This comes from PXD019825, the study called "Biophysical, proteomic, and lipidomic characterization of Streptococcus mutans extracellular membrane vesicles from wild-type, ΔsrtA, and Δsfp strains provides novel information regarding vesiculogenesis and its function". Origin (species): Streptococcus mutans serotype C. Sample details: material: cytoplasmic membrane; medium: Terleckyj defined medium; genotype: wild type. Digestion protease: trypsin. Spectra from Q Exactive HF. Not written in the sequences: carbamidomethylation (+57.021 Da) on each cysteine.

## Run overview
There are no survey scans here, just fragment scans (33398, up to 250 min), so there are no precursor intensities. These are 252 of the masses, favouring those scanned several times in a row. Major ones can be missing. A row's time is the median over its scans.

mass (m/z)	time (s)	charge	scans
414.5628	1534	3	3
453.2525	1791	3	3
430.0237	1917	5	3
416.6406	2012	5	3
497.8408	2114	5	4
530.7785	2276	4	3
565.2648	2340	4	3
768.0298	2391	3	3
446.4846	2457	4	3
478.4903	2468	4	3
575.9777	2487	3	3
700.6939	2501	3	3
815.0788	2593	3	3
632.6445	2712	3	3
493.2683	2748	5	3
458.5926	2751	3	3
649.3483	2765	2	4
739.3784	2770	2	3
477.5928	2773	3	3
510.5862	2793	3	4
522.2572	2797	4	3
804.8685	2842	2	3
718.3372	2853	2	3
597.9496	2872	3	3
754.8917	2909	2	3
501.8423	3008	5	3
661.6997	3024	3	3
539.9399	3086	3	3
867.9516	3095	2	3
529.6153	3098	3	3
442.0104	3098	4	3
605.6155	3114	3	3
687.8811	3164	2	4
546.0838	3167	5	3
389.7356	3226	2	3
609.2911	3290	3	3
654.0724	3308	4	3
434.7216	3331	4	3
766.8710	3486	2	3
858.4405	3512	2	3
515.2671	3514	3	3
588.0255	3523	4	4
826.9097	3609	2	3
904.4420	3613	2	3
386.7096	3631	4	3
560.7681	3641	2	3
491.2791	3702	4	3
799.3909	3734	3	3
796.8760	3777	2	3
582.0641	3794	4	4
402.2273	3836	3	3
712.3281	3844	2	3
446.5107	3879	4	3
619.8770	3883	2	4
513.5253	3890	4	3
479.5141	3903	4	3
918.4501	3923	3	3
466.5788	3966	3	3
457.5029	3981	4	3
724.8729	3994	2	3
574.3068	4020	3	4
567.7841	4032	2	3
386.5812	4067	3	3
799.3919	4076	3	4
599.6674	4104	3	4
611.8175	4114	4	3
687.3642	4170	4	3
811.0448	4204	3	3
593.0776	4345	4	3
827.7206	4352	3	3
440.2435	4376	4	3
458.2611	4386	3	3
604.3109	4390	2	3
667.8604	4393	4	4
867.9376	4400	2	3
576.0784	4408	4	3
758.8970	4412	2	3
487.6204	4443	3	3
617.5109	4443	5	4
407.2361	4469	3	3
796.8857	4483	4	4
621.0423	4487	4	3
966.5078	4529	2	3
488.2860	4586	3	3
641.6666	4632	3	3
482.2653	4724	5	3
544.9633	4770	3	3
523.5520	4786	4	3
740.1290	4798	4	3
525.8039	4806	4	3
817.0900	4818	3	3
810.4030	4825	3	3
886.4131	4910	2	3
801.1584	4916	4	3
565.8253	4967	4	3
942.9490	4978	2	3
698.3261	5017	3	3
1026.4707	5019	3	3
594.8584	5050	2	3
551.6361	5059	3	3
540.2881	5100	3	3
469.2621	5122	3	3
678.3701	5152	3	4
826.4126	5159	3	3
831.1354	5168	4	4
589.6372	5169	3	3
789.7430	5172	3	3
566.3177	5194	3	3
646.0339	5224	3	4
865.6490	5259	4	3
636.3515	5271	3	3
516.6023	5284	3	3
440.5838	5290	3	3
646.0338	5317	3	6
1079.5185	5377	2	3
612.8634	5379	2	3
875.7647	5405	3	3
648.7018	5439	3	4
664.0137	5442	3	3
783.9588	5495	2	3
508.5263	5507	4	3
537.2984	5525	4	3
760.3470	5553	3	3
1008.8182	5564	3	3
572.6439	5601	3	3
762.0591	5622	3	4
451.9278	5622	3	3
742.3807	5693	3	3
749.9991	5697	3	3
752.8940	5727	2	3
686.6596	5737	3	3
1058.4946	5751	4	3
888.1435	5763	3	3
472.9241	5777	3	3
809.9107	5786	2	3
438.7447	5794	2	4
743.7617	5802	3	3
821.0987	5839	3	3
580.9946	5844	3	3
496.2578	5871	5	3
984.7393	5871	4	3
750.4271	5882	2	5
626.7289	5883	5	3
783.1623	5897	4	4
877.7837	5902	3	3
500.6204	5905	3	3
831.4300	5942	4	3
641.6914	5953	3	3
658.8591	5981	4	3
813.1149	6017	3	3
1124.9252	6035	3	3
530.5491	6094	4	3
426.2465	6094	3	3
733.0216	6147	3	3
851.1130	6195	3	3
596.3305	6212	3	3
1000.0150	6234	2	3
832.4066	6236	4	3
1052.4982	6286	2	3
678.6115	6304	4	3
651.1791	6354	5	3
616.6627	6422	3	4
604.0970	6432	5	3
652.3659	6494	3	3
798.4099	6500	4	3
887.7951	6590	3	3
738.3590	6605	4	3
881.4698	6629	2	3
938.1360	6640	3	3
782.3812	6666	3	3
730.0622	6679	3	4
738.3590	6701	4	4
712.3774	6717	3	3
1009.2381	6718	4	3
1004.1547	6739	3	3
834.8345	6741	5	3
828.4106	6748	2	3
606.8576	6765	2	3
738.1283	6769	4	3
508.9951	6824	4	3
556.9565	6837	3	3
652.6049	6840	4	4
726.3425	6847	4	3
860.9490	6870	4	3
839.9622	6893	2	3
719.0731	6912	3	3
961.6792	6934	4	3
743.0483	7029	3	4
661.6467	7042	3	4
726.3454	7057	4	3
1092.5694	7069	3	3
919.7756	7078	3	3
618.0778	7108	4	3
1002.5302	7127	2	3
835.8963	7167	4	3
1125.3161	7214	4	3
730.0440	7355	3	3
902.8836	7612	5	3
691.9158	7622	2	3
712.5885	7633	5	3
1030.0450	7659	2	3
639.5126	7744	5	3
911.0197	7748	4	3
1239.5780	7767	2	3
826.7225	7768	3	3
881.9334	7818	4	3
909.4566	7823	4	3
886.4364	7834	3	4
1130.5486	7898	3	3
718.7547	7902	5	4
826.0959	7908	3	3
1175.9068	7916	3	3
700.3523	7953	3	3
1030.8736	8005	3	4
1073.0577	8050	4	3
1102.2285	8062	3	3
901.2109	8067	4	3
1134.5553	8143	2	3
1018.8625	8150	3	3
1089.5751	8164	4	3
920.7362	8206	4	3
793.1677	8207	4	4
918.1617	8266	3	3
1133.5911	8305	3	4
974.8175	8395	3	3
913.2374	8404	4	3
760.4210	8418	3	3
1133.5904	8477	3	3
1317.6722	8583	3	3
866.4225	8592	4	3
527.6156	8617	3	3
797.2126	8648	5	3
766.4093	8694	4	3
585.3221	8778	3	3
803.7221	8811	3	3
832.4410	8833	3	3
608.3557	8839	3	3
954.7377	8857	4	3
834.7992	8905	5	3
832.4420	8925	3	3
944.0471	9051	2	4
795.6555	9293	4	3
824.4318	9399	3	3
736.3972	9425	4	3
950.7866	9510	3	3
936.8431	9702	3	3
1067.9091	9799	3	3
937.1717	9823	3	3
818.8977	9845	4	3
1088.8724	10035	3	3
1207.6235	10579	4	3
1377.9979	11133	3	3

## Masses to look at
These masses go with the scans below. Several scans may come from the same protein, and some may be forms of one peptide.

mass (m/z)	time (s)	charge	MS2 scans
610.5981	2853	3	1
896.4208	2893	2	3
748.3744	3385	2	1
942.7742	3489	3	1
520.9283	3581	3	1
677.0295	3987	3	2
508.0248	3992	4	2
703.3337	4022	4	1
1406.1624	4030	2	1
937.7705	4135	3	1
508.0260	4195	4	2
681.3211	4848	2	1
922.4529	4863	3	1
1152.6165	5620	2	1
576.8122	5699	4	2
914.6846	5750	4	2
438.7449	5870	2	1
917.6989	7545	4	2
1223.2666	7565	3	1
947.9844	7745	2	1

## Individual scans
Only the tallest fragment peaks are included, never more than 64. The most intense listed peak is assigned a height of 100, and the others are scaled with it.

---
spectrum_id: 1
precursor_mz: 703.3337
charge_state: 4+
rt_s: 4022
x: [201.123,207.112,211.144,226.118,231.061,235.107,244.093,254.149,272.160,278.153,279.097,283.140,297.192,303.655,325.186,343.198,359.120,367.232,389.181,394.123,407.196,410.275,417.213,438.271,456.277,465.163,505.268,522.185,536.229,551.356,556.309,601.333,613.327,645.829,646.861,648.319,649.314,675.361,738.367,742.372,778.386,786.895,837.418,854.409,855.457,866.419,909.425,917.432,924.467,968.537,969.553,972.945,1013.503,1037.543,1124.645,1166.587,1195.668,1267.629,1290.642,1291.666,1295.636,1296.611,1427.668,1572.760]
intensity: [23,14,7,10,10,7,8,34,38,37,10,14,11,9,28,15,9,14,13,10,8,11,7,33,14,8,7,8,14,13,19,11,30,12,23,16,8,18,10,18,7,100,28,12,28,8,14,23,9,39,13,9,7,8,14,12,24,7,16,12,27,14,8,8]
Proposed peptide: LASLAYDDQCTPANPRQPYIEEMK
Confidence: 99%
Could also be: none
Protein: Aldehyde-alcohol dehydrogenase (adhE, A0AAX1K2M4)
Peak labels: 786.895 -> y13++; 272.160 -> b3; 278.153 -> y2; 254.149 -> b3-H2O; 438.271 -> b5-H2O; 837.418 -> y14++; 917.432 -> y15++; 201.123 -> SL internal; 1290.642 -> y10; 343.198 -> ASLA internal; 207.112 -> AY-CO internal; 536.229 -> y4; 367.232 -> b4-H2O; 283.140 -> PAN internal; 456.277 -> b5; 909.425 -> y7; 389.181 -> y3-H2O; 645.829 -> y10++; 601.333 -> b6-H2O; 738.367 -> y12++; 231.061 -> DD internal; 394.123 -> YDD internal; 226.118 -> QP internal; 279.097 -> YD internal; 359.120 -> DDQ internal; 972.945 -> y16-NH3++; 244.093 -> DQ internal; 522.185 -> YDDQ internal; 1572.760 -> y13; 407.196 -> y3; 465.163 -> AYDD internal; 649.314 -> y5; 235.107 -> AY internal; 778.386 -> y13-NH3++

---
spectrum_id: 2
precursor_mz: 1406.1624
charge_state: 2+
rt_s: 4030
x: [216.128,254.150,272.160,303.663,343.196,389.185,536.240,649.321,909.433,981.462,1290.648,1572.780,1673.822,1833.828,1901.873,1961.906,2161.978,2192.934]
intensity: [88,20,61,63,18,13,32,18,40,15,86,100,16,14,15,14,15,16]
Proposed peptide: LASLAYDDQCTPANPRQPYIEEMK as its M+1 isotope
Confidence: 90%
Could also be: none
Protein: Aldehyde-alcohol dehydrogenase (adhE, A0AAX1K2M4)
Peak labels: 1572.780 -> y13; 1290.648 -> y10; 272.160 -> b3; 909.433 -> y7; 536.240 -> y4; 254.150 -> b3-H2O; 649.321 -> y5; 343.196 -> ASLA internal; 1673.822 -> y14; 981.462 -> y16++; 1901.873 -> b17; 2161.978 -> b19; 1961.906 -> y16; 389.185 -> y3-H2O

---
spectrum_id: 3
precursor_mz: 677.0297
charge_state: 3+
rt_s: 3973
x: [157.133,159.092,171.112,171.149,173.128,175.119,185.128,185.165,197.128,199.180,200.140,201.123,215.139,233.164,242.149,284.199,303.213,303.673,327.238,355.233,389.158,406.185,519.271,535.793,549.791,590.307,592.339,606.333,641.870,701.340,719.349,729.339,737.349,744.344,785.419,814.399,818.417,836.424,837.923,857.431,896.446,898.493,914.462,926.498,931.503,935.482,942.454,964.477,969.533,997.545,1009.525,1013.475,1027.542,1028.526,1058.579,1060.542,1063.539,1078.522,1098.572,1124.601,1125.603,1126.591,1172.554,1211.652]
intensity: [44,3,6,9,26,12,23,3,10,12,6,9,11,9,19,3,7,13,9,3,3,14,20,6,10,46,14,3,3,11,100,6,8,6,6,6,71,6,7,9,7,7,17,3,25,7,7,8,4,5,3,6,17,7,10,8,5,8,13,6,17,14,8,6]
Proposed peptide: ALGLKGKDDAELVEALCAR
Confidence: 99%
Could also be: none
Protein: Aldehyde-alcohol dehydrogenase (adhE, A0AAX1K2M4)
Peak labels: 719.349 -> y6; 818.417 -> y7; 590.307 -> y5; 157.133 -> a2; 931.503 -> y8; 185.128 -> b2; 519.271 -> y4; 242.149 -> b3; 406.185 -> y3; 1098.572 -> b11; 175.119 -> y1; 701.340 -> y6-H2O; 549.791 -> b11++; 327.238 -> a4; 233.164 -> b5-H2O++; 1060.542 -> y9; 898.493 -> b9; 837.923 -> y15++; 1211.652 -> b12; 171.112 -> LG internal; 969.533 -> b10; 355.233 -> b4; 389.158 -> y3-NH3; 606.333 -> b12++

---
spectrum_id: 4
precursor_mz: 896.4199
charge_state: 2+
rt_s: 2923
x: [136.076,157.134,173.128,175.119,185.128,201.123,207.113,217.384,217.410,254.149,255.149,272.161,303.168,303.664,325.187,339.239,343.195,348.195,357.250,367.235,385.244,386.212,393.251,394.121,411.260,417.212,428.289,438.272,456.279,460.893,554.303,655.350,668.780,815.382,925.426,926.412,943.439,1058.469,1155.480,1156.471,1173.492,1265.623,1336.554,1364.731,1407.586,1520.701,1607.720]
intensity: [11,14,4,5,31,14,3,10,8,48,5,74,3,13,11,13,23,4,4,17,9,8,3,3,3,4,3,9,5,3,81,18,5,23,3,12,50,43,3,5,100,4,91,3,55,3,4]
Proposed peptide: LASLAYDDQCTPANPR
Confidence: 99%
Could also be: none
Protein: Aldehyde-alcohol dehydrogenase (adhE, A0AAX1K2M4)
Peak labels: 1173.492 -> y10; 1336.554 -> y11; 554.303 -> y5; 272.161 -> b3; 1407.586 -> y12; 943.439 -> y8; 254.149 -> b3-H2O; 1058.469 -> y9; 185.128 -> b2; 343.195 -> ASLA internal; 815.382 -> y7; 655.350 -> y6; 367.235 -> b4-H2O; 201.123 -> SL internal; 157.134 -> a2; 926.412 -> y8-NH3; 136.076 -> immonium Y; 385.244 -> b4; 438.272 -> b5-H2O; 386.212 -> y3; 255.149 -> y2-NH3; 456.279 -> b5; 1156.471 -> y10-NH3; 668.780 -> y11++; 175.119 -> y1; 357.250 -> a4; 1607.720 -> y14; 173.128 -> SL-CO internal; 394.121 -> YDD internal; 1155.480 -> y10-H2O; 925.426 -> y8-H2O

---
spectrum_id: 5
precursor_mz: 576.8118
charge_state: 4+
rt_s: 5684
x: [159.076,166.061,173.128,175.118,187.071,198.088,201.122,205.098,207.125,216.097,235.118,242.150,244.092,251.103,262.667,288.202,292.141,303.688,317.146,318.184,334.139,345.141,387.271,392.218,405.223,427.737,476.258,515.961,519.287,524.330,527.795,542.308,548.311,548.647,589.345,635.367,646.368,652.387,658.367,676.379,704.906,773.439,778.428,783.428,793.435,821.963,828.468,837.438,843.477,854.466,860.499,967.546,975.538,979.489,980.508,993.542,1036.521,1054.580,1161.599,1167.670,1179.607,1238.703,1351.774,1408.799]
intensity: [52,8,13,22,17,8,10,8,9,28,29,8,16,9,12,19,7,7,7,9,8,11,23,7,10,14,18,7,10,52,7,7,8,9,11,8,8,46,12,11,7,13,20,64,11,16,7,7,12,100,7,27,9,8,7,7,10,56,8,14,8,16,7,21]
Proposed peptide: TGGEFGLPHGLAISIAMQHVIR
Confidence: 99%
Could also be: none
Protein: Aldehyde-alcohol dehydrogenase (adhE, A0AAX1K2M4)
Peak labels: 854.466 -> y7; 783.428 -> y6; 1054.580 -> y9; 159.076 -> b2; 524.330 -> y4; 652.387 -> y5; 235.118 -> PH internal; 216.097 -> b3; 967.546 -> y8; 387.271 -> y3; 175.118 -> y1; 1408.799 -> y13; 288.202 -> y2; 476.258 -> PHGLA internal; 187.071 -> GE internal; 244.092 -> GGE internal; 821.963 -> y15++; 1238.703 -> y11; 1167.670 -> y10; 427.737 -> y7++; 173.128 -> IS-CO internal; 773.439 -> y14++; 262.667 -> y4++; 589.345 -> PHGLAI internal; 345.141 -> b4; 201.122 -> IS internal; 405.223 -> GLPH internal; 207.125 -> PH-CO internal; 548.647 -> y15+++ 13C; 318.184 -> y5-NH3++; 635.367 -> y5-NH3; 242.150 -> GLA internal; 198.088 -> b3-H2O; 205.098 -> FG internal; 548.311 -> y15+++; 334.139 -> GEF internal; 515.961 -> y14+++; 292.141 -> PHG internal; 1351.774 -> y12; 527.795 -> y9++; 837.438 -> y7-NH3; 317.146 -> a4; 704.906 -> y13++; 392.218 -> y6++

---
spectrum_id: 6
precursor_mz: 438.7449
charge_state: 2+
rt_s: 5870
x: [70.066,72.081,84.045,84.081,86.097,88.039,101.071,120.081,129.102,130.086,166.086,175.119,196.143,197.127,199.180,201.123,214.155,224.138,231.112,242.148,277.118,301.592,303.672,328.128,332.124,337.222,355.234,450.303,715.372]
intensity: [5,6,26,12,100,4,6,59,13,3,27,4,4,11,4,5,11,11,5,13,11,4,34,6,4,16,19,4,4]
Proposed peptide: QLLIDQF
Confidence: 80%
Could also be: none
Protein: Aldehyde-alcohol dehydrogenase (adhE, A0AAX1K2M4), if the peptide is right
Peak labels: 86.097 -> immonium L/I; 120.081 -> immonium F; 166.086 -> y1; 84.045 -> immonium Q-NH3; 355.234 -> b3; 337.222 -> b3-H2O; 242.148 -> b2; 277.118 -> y2-NH3; 214.155 -> a2; 224.138 -> b2-H2O; 101.071 -> a1; 88.039 -> immonium D; 450.303 -> b4-H2O

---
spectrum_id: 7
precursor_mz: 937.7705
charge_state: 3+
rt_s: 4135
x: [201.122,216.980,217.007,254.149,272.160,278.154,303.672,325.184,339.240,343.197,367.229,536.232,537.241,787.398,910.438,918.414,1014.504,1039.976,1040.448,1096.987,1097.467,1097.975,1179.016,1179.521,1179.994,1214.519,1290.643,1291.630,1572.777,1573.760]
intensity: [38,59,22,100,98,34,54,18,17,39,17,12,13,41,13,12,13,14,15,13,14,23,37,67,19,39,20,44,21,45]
Proposed peptide: LASLAYDDQCTPANPRQ[+0.9840]PYIEEMK
Confidence: 45%
Could also be: LASLAYDDQCTPAN[+0.9840]PRQPYIEEMK, 40%
The doubt is over which residue is modified.
Protein: Aldehyde-alcohol dehydrogenase (adhE, A0AAX1K2M4)
Peak labels for the first candidate: 254.149 -> b3-H2O; 272.160 -> b3; 1573.760 -> y13; 1291.630 -> y10; 787.398 -> y13++; 343.197 -> ASLA internal; 201.122 -> SL internal; 278.154 -> y2; 367.229 -> b4-H2O; 1096.987 -> y18++; 536.232 -> y4

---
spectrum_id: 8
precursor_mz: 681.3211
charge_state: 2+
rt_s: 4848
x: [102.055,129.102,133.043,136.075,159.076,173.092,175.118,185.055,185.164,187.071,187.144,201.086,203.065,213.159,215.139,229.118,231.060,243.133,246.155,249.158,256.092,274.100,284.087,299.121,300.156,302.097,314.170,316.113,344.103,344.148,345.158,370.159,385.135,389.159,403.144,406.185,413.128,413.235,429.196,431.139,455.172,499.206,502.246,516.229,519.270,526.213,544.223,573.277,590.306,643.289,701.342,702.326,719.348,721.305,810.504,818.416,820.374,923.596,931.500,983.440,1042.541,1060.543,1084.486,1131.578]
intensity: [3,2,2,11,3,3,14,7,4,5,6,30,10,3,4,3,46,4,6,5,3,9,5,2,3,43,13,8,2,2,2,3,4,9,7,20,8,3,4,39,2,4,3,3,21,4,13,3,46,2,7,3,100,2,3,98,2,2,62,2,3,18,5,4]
Against scan 3, this peptide measures about 667.44 Da lighter. Recurring here: that scan's y1, y3, y4, y5, y6, y7, y8 and y9. Moved by the same mass: that scan's b9 to 231.060 (b2 here), b10 to 302.097 (b3 here), b11 to 431.139 (b4 here), b12 to 544.223 (b5 here).
Proposed peptide: DDAELVEALCAR
Confidence: 99%
Could also be: none
Protein: Aldehyde-alcohol dehydrogenase (adhE, A0AAX1K2M4)
Peak labels: 719.348 -> y6; 818.416 -> y7; 931.500 -> y8; 590.306 -> y5; 231.060 -> b2; 302.097 -> b3; 431.139 -> b4; 201.086 -> AE internal; 519.270 -> y4; 406.185 -> y3; 1060.543 -> y9; 175.118 -> y1; 544.223 -> b5; 314.170 -> AEL internal; 203.065 -> a2; 389.159 -> y3-NH3; 274.100 -> a3; 316.113 -> DAE internal; 413.128 -> b4-H2O; 403.144 -> a4; 701.342 -> y6-H2O; 246.155 -> y2; 187.071 -> DA internal; 284.087 -> b3-H2O; 215.139 -> EL-CO internal; 185.164 -> LV-CO internal; 1131.578 -> y10; 526.213 -> b5-H2O; 243.133 -> EL internal; 429.196 -> DAEL internal; 516.229 -> a5; 102.055 -> immonium E; 159.076 -> DA-CO internal; 173.092 -> AE-CO internal; 502.246 -> y4-NH3; 300.156 -> VEA internal; 213.159 -> LV internal; 702.326 -> y6-NH3; 413.235 -> AELV internal; 1042.541 -> y9-H2O; 573.277 -> y5-NH3; 229.118 -> VE internal; 643.289 -> b6; 133.043 -> immonium C(cam); 345.158 -> ALC internal

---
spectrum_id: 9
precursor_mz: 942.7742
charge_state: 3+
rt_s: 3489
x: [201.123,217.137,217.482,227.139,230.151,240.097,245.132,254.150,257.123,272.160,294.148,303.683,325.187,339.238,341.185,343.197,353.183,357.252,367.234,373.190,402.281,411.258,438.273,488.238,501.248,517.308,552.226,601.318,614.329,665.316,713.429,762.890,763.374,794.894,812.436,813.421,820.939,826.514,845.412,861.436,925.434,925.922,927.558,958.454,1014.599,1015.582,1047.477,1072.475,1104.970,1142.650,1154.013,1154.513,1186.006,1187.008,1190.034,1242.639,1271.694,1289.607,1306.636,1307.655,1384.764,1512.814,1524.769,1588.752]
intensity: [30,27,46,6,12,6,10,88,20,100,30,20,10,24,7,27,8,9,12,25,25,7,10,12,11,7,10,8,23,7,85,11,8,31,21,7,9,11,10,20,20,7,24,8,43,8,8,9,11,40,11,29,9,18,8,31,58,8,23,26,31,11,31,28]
Relative to scan 1, the neutral mass is about 16.00 Da heavier. The peaks in common include that scan's b3. Moved by the same mass: scan 1's y2 to 294.148, y4 to 552.226, y5 to 665.316, y7 to 925.434, y10 to 1306.636.
Proposed peptide: LASLAYDDQCTPANPRQPYIEEM[+15.9949]K
Confidence: 90%
Could also be: none
Protein: Aldehyde-alcohol dehydrogenase (adhE, A0AAX1K2M4)
Peak labels: 272.160 -> b3; 254.150 -> b3-H2O; 1524.769 -> y13-CH4SO; 1242.639 -> y10-CH4SO; 794.894 -> y13++; 294.148 -> y2; 1154.513 -> y19-CH4SO++ 13C; 1588.752 -> y13; 343.197 -> ASLA internal; 1306.636 -> y10; 925.434 -> y7; 861.436 -> y7-CH4SO; 367.234 -> b4-H2O; 230.151 -> y2-CH4SO; 1154.013 -> y19-CH4SO++; 762.890 -> y13-CH4SO++; 552.226 -> y4; 438.273 -> b5-H2O; 845.412 -> y14++; 1186.006 -> y19++; 1289.607 -> y10-NH3; 601.318 -> y5-CH4SO; 665.316 -> y5
Another precursor seems to contribute: MIQQLEQSTLPVDKVR/2 at m/z 943.01, with 245.132 -> b2; 373.190 -> b3; 402.281 -> y3; 501.248 -> b4; 517.308 -> y4; 614.329 -> b5; 713.429 -> y6; 826.514 -> y7; 927.558 -> y8; 1142.650 -> y10; 1271.694 -> y11; 1384.764 -> y12

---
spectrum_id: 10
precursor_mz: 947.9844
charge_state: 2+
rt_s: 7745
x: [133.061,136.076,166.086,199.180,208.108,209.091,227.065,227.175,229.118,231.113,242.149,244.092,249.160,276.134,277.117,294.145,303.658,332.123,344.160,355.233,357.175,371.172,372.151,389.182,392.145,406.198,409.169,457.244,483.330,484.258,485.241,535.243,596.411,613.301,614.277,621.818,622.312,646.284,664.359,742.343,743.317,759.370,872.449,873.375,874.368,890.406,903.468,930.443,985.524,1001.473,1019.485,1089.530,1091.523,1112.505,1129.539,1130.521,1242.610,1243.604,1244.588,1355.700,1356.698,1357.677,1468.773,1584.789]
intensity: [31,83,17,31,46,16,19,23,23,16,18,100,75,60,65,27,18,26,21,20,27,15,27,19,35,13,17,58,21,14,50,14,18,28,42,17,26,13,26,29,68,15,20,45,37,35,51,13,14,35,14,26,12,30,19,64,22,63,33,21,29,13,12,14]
Proposed peptide: QPYIEEMKQLLIDQF
Confidence: 90%
Could also be: none
Protein: Aldehyde-alcohol dehydrogenase (adhE, A0AAX1K2M4)
Peak labels: 244.092 -> DQ internal; 136.076 -> immonium Y; 743.317 -> b6-NH3; 277.117 -> y2-NH3; 1130.521 -> b9-NH3; 1243.604 -> b10-NH3; 276.134 -> y2-H2O; 485.241 -> b4-NH3; 208.108 -> b2-H2O; 873.375 -> b7-H2O; 614.277 -> b5-NH3; 874.368 -> b7-NH3; 392.145 -> y3-NH3; 1001.473 -> b8-H2O; 199.180 -> LL-CO internal; 742.343 -> b6-H2O; 1356.698 -> b11-H2O 13C; 613.301 -> b5-H2O; 357.175 -> IDQ internal; 294.145 -> y2; 372.151 -> b3-NH3; 227.175 -> LL internal; 229.118 -> ID internal; 1242.610 -> b10-H2O; 1355.700 -> b11-H2O; 483.330 -> KQLL internal; 355.233 -> QLL internal; 389.182 -> b3; 1129.539 -> b9-H2O; 242.149 -> QL internal; 166.086 -> y1; 409.169 -> y3; 621.818 -> b10-H2O++; 209.091 -> b2-NH3; 371.172 -> b3-H2O; 535.243 -> YIEE internal; 1584.789 -> b13-NH3; 1019.485 -> b8; 484.258 -> b4-H2O; 406.198 -> YIE internal; 1468.773 -> b12-H2O

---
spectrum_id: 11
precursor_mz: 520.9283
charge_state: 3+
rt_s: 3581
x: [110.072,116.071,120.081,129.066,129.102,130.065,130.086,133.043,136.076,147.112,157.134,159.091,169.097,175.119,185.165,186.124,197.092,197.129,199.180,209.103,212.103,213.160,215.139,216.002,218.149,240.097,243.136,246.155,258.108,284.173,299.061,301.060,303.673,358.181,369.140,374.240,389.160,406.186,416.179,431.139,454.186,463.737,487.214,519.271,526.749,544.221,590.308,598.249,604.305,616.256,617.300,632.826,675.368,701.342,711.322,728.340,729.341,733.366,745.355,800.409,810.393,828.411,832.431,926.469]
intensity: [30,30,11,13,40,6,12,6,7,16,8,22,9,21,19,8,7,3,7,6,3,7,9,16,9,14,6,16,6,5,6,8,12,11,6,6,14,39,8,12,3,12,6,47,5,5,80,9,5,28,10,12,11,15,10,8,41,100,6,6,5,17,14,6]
Compared with scan 8, the neutral mass is about 199.14 Da heavier. The peaks in common include scan 8's y1, y2, y3, y4 and y5.
Proposed peptide: GKDDAELVE[+14.0157]ALCAR
Confidence: 90%
Could also be: none
Protein: Aldehyde-alcohol dehydrogenase (adhE, A0AAX1K2M4)
Peak labels: 733.366 -> y6; 590.308 -> y5; 519.271 -> y4; 729.341 -> b7; 406.186 -> y3; 616.256 -> b6; 175.119 -> y1; 185.165 -> LV-CO internal; 828.411 -> b8; 246.155 -> y2; 701.342 -> a7; 389.160 -> y3-NH3; 832.431 -> y7; 431.139 -> DDAE internal; 358.181 -> y6-H2O++; 711.322 -> b7-H2O; 598.249 -> b6-H2O; 169.097 -> b2-NH3; 215.139 -> EL-CO internal; 186.124 -> b2; 416.179 -> b4; 213.160 -> LV internal; 487.214 -> b5; 243.136 -> EL internal; 800.409 -> a8; 133.043 -> immonium C(cam); 810.393 -> b8-H2O

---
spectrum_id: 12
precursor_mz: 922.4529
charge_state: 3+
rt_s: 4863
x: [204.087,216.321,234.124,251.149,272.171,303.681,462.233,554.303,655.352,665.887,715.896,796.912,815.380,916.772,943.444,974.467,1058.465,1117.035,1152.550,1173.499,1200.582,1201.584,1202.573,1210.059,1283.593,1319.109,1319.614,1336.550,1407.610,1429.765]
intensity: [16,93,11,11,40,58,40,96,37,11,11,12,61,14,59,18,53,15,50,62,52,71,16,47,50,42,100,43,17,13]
Compared with scan 4, this peptide measures about 973.51 Da heavier. Shared peaks include scan 4's y5, y6, y7, y8, y9, y10, y11 and y12. Shifted by that mass: scan 4's b5 to 1429.765 (b14 here).
Proposed peptide: KAFDAAVDRLASLAYDDQCTPANPR
Confidence: 99%
Could also be: none
Protein: Aldehyde-alcohol dehydrogenase (adhE, A0AAX1K2M4)
Peak labels: 1319.614 -> y24++ 13C; 554.303 -> y5; 1173.499 -> y10; 815.380 -> y7; 943.444 -> y8; 1058.465 -> y9; 1152.550 -> y21++; 1283.593 -> y23++; 1210.059 -> y22++; 1336.550 -> y11; 1319.109 -> y24++; 462.233 -> b4; 272.171 -> y2; 655.352 -> y6; 974.467 -> y17++; 1407.610 -> y12; 1117.035 -> y20++; 916.772 -> p-NH3+++; 1429.765 -> b14; 796.912 -> b15++

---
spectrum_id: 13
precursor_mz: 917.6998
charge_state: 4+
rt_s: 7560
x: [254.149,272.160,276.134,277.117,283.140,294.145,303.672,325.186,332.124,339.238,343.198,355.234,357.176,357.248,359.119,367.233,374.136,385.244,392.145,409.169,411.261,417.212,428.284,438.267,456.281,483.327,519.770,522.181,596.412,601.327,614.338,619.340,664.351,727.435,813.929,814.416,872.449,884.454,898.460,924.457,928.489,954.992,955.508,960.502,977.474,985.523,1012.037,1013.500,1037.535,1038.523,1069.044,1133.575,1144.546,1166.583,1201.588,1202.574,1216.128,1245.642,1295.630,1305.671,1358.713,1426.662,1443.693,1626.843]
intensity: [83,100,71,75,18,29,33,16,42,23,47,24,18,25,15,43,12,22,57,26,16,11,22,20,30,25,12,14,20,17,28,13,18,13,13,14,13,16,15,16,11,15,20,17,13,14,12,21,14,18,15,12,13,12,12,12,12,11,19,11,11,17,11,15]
Relative to scan 4, this peptide measures about 1875.94 Da heavier. Recurring here: that scan's b3, b4 and b5.
Proposed peptide: LASLAYDDQCTPANPRQPYIEEMKQLLIDQF
Confidence: 90%
Could also be: none
Protein: Aldehyde-alcohol dehydrogenase (adhE, A0AAX1K2M4)
Peak labels: 272.160 -> b3; 254.149 -> b3-H2O; 277.117 -> y2-NH3; 276.134 -> y2-H2O; 392.145 -> y3-NH3; 343.198 -> ASLA internal; 367.233 -> b4-H2O; 456.281 -> b5; 294.145 -> y2; 409.169 -> y3; 357.248 -> a4; 483.327 -> KQLL internal; 355.234 -> QLL internal; 385.244 -> b4; 428.284 -> a5; 438.267 -> b5-H2O; 283.140 -> PAN internal; 357.176 -> IDQ internal; 664.351 -> PANPRQ internal; 601.327 -> b6-H2O; 359.119 -> DDQ internal; 522.181 -> YDDQ internal; 619.340 -> b6; 977.474 -> b9; 1202.574 -> b21++

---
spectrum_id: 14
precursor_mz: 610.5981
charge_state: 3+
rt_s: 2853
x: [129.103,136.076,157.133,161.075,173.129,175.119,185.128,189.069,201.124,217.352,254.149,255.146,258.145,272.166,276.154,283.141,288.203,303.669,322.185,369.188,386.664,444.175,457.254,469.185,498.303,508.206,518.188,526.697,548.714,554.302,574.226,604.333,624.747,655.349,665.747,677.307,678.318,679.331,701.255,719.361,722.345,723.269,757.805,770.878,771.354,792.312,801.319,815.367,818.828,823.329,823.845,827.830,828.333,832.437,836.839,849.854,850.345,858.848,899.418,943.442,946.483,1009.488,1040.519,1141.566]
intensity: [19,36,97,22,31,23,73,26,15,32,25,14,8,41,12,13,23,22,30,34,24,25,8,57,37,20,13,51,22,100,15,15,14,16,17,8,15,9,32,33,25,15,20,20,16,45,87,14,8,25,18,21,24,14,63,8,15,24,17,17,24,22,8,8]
Compared with scan 4, the neutral mass is about 37.95 Da heavier. Shared peaks include scan 4's b2, b3, y1, y5, y6 and y8.
Proposed peptide: LASLAYDDQCTPANPR with a calcium ion in place of two protons (+37.947 Da); the site is not settled
Confidence: 90%
Could also be: none
Protein: Aldehyde-alcohol dehydrogenase (adhE, A0AAX1K2M4)
Peak labels: 554.302 -> y5; 157.133 -> a2; 185.128 -> b2; 272.166 -> b3; 136.076 -> immonium Y; 369.188 -> y3-NH3; 823.329 -> y14++; 254.149 -> b3-H2O; 858.848 -> y15++; 175.119 -> y1; 548.714 -> y9++; 943.442 -> y8; 655.349 -> y6; 723.269 -> y12++; 850.345 -> y15-NH3++; 255.146 -> y2-NH3; 283.141 -> PAN internal; 849.854 -> y15-H2O++; 457.254 -> y4

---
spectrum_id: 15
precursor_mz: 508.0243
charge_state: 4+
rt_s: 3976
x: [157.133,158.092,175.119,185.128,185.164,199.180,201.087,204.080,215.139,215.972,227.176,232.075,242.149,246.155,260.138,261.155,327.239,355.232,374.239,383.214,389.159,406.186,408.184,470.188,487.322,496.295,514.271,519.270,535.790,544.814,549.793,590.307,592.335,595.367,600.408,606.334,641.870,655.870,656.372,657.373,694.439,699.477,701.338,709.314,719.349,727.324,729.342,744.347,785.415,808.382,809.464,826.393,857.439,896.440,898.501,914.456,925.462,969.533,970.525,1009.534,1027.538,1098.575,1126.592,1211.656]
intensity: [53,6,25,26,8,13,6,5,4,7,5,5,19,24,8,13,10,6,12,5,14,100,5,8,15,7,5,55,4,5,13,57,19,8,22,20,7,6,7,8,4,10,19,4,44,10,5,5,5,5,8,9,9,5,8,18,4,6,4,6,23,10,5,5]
Same neutral mass as scan 3, at another charge and at about the same time. Recurring here: scan 3's b11++, b12, b12++, y1, y3, y4, y5 and y6.
Proposed peptide: ALGLKGKDDAELVEALCAR
Confidence: 99%
Could also be: none
Protein: Aldehyde-alcohol dehydrogenase (adhE, A0AAX1K2M4)
Peak labels: 406.186 -> y3; 590.307 -> y5; 519.270 -> y4; 157.133 -> a2; 719.349 -> y6; 185.128 -> b2; 175.119 -> y1; 246.155 -> y2; 606.334 -> b12++; 701.338 -> y6-H2O; 242.149 -> b3; 389.159 -> y3-NH3; 549.793 -> b11++; 1098.575 -> b11; 327.239 -> a4; 260.138 -> y4++; 898.501 -> b9; 656.372 -> b13++ 13C; 158.092 -> y1-NH3; 201.087 -> AE internal; 355.232 -> b4; 969.533 -> b10; 655.870 -> b13++; 232.075 -> CA internal; 204.080 -> CA-CO internal; 1211.656 -> b12
Another precursor seems to contribute: EKPEAGDVVILLGGK/3 at m/z 508.96, with 261.155 -> y3; 374.239 -> y4; 487.322 -> y5; 600.408 -> y6; 699.477 -> y7; 727.324 -> b7; 826.393 -> b8; 925.462 -> b9

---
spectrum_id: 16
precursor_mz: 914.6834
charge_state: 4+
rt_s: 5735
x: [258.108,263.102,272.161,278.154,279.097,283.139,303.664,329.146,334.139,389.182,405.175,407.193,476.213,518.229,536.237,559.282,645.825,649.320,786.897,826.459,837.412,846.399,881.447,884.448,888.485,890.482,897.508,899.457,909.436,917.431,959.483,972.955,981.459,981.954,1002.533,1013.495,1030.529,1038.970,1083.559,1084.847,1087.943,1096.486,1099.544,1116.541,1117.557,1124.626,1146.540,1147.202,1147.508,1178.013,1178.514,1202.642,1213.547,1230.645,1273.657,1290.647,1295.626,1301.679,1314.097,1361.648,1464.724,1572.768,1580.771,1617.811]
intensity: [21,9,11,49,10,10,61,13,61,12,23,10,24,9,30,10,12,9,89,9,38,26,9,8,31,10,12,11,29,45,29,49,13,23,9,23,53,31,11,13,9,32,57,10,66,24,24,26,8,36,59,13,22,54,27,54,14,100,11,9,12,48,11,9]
Against scan 1, this peptide measures about 845.40 Da heavier. Recurring here: scan 1's y5, y7, y10, y10++, y13, y13++, y14++ and y15++. Shifted by that mass: scan 1's b3 to 1117.557 (b11 here), b5 to 1301.679 (b13 here).
Proposed peptide: AFDAAVDRLASLAYDDQCTPANPRQPYIEEMK
Confidence: 99%
Could also be: none
Protein: Aldehyde-alcohol dehydrogenase (adhE, A0AAX1K2M4)
Peak labels: 1301.679 -> b13; 786.897 -> y13++; 1117.557 -> b11; 334.139 -> b3; 1178.514 -> y19++ 13C; 1099.544 -> b11-H2O; 1290.647 -> y10; 1230.645 -> b12; 1030.529 -> b10; 972.955 -> y16-NH3++; 278.154 -> y2; 1572.768 -> y13; 917.431 -> y15++; 837.412 -> y14++; 1178.013 -> y19++; 1096.486 -> y18++; 1038.970 -> y17++; 536.237 -> y4; 909.436 -> y7; 959.483 -> b9; 846.399 -> b8; 476.213 -> b5; 1146.540 -> y30+++; 981.954 -> y16++ 13C; 1013.495 -> b10-NH3; 405.175 -> b4; 1213.547 -> y20++; 258.108 -> DAA internal; 981.459 -> y16++; 1202.642 -> a12; 645.825 -> y10++; 1464.724 -> b14; 389.182 -> y3-H2O; 272.161 -> LAS internal; 407.193 -> y3; 279.097 -> YD internal; 559.282 -> b11++; 283.139 -> PAN internal; 1002.533 -> a10; 263.102 -> FD internal; 649.320 -> y5; 518.229 -> y4-H2O

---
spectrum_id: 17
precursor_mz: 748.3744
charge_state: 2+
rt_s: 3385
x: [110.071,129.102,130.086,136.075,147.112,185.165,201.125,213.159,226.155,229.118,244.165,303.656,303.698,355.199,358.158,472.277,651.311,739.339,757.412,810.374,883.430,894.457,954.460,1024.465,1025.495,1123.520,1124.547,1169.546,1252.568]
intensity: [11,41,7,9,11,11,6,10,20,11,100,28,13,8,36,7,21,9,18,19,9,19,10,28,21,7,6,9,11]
Proposed peptide: IDQ[+0.9840]LMHAVDVEPK
Confidence: 99%
Could also be: none
Protein: Aldehyde-alcohol dehydrogenase (adhE, A0AAX1K2M4)
Peak labels: 244.165 -> y2; 129.102 -> y1-H2O; 358.158 -> b3; 1024.465 -> b9; 1025.495 -> y9; 226.155 -> y2-H2O; 810.374 -> b7; 894.457 -> y8; 757.412 -> y7; 147.112 -> y1; 1252.568 -> b11; 110.071 -> immonium H; 229.118 -> b2; 739.339 -> b6; 355.199 -> y3-H2O; 472.277 -> y4; 1123.520 -> b10; 130.086 -> y1-NH3; 201.125 -> a2

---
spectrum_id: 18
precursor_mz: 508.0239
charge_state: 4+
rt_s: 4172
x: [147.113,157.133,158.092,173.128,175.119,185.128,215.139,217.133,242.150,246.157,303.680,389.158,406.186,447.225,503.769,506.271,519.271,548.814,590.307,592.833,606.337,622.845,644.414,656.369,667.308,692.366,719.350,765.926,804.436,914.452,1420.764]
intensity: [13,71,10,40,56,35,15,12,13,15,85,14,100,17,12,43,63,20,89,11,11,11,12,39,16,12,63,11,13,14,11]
Same neutral mass as scan 3, in a different charge state, but 3 min later. Shared peaks include scan 3's b2, b3, b12++, y1, y3, y4, y5 and y6.
Proposed peptide: ALGLKGKDDAELVEALCAR
Confidence: 99%
Could also be: none
Protein: Aldehyde-alcohol dehydrogenase (adhE, A0AAX1K2M4)
Peak labels: 406.186 -> y3; 590.307 -> y5; 157.133 -> a2; 519.271 -> y4; 719.350 -> y6; 175.119 -> y1; 185.128 -> b2; 246.157 -> y2; 389.158 -> y3-NH3; 242.150 -> b3; 503.769 -> p-NH3++++; 606.337 -> b12++; 158.092 -> y1-NH3

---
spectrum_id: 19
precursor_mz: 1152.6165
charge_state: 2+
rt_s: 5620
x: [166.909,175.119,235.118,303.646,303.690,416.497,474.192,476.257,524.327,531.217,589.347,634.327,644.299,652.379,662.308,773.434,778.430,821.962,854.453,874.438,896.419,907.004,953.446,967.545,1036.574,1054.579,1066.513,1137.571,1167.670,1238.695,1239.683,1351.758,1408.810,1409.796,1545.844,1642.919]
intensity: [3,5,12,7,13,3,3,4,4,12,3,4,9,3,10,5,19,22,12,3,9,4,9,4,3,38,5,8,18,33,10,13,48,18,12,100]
Same neutral mass as scan 5, in a different charge state. Shared peaks include scan 5's y8, y9, y10, y11, y12, y13, y14++ and y15++.
Proposed peptide: TGGEFGLPHGLAISIAMQHVIR
Confidence: 99%
Could also be: none
Protein: Aldehyde-alcohol dehydrogenase (adhE, A0AAX1K2M4)
Peak labels: 1642.919 -> y15; 1408.810 -> y13; 1054.579 -> y9; 1238.695 -> y11; 821.962 -> y15++; 1167.670 -> y10; 1351.758 -> y12; 854.453 -> y7; 1545.844 -> y14; 235.118 -> PH internal; 531.217 -> b6-H2O; 662.308 -> b7; 896.419 -> b9; 644.299 -> b7-H2O; 953.446 -> b10; 1137.571 -> b12; 773.434 -> y14++; 1066.513 -> b11; 175.119 -> y1; 967.545 -> y8; 907.004 -> y17++; 524.327 -> y4; 476.257 -> PHGLA internal; 589.347 -> PHGLAI internal; 1036.574 -> y9-H2O; 652.379 -> y5; 474.192 -> b5-H2O

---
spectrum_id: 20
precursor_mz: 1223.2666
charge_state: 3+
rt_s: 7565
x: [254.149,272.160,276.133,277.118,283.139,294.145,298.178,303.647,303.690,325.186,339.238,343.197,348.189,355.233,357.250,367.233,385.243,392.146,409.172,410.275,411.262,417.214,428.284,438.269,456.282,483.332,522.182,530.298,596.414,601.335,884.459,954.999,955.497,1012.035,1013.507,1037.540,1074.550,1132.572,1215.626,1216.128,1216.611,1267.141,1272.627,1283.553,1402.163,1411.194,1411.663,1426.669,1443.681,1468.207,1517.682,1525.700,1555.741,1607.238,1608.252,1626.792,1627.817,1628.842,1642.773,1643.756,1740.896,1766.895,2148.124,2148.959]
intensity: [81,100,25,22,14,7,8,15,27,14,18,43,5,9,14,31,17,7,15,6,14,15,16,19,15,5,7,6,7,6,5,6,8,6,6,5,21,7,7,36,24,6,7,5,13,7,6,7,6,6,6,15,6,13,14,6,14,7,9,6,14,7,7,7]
The same neutral mass as scan 13, in a different charge state and at about the same time. Shared peaks include that scan's b3, b4, b5, y2 and y3.
Proposed peptide: LASLAYDDQCTPANPRQPYIEEMKQLLIDQF
Confidence: 90%
Could also be: none
Protein: Aldehyde-alcohol dehydrogenase (adhE, A0AAX1K2M4)
Peak labels: 272.160 -> b3; 254.149 -> b3-H2O; 343.197 -> ASLA internal; 367.233 -> b4-H2O; 276.133 -> y2-H2O; 277.118 -> y2-NH3; 1074.550 -> y17++; 438.269 -> b5-H2O; 385.243 -> b4; 428.284 -> a5; 456.282 -> b5; 409.172 -> y3; 357.250 -> a4; 283.139 -> PAN internal; 355.233 -> QLL internal; 2148.124 -> y17; 1215.626 -> y20++; 392.146 -> y3-NH3; 522.182 -> YDDQ internal; 1766.895 -> y14; 294.145 -> y2; 601.335 -> b6-H2O; 348.189 -> LAY internal; 483.332 -> KQLL internal

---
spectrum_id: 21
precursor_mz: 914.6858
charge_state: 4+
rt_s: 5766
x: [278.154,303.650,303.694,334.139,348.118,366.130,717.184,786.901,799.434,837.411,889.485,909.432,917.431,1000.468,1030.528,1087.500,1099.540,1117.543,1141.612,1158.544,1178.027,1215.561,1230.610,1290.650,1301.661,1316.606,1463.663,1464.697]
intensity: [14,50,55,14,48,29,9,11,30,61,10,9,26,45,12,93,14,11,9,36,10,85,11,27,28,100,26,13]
Same precursor as scan 16. The peaks in common include scan 16's b13, y2, y7, y10, y13++, y14++, y15++ and y19++.
Proposed peptide: AFDAAVDRLASLAYDDQCTPANPRQPYIEEMK
Confidence: 90%
Could also be: none
Protein: Aldehyde-alcohol dehydrogenase (adhE, A0AAX1K2M4)
Peak labels: 1087.500 -> y18-H2O++; 837.411 -> y14++; 1301.661 -> b13; 1290.650 -> y10; 917.431 -> y15++; 1099.540 -> b11-H2O; 278.154 -> y2; 334.139 -> b3; 1030.528 -> b10; 786.901 -> y13++; 1117.543 -> b11; 1178.027 -> y19++; 909.432 -> y7
Another precursor seems to contribute: DSYFTGASYGEFDLTR/2 at m/z 914.91, with 366.130 -> b3; 1000.468 -> y8; 1158.544 -> y10; 1215.561 -> y11; 1316.606 -> y12

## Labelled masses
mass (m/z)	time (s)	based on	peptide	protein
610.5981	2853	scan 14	LASLAYDDQCTPANPR with a calcium ion in place of two protons (+37.947 Da) (unlocalised)	adhE
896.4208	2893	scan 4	LASLAYDDQCTPANPR	adhE
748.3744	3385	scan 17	IDQ[+0.9840]LMHAVDVEPK	adhE
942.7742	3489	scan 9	LASLAYDDQCTPANPRQPYIEEM[+15.9949]K	adhE
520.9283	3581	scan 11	GKDDAELVE[+14.0157]ALCAR	adhE
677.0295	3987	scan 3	ALGLKGKDDAELVEALCAR	adhE
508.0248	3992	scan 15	ALGLKGKDDAELVEALCAR	adhE
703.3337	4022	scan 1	LASLAYDDQCTPANPRQPYIEEMK	adhE
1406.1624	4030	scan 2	LASLAYDDQCTPANPRQPYIEEMK as its M+1 isotope	adhE
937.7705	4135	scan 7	LASLAYDDQCTPANPRQ[+0.9840]PYIEEMK (site uncertain)	adhE
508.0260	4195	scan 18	ALGLKGKDDAELVEALCAR	adhE
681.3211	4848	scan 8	DDAELVEALCAR	adhE
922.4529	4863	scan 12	KAFDAAVDRLASLAYDDQCTPANPR	adhE
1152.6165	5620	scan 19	TGGEFGLPHGLAISIAMQHVIR	adhE
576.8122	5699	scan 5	TGGEFGLPHGLAISIAMQHVIR	adhE
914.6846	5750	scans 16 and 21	AFDAAVDRLASLAYDDQCTPANPRQPYIEEMK	adhE
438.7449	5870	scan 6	QLLIDQF (uncertain)	adhE, if the peptide is right
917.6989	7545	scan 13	LASLAYDDQCTPANPRQPYIEEMKQLLIDQF	adhE
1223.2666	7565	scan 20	LASLAYDDQCTPANPRQPYIEEMKQLLIDQF	adhE
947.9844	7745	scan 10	QPYIEEMKQLLIDQF	adhE

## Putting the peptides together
- Scans 1, 2, 3, 4, 5, 7, 8, 9, 10, 11, 12, 13, 14, 15, 16, 17, 18, 19, 20 and 21: 11 peptides of Aldehyde-alcohol dehydrogenase (adhE, A0AAX1K2M4). These scans cover residues 758-779, 810-841 and 850-889 of its 889 residues. Scan 6 may belong here too.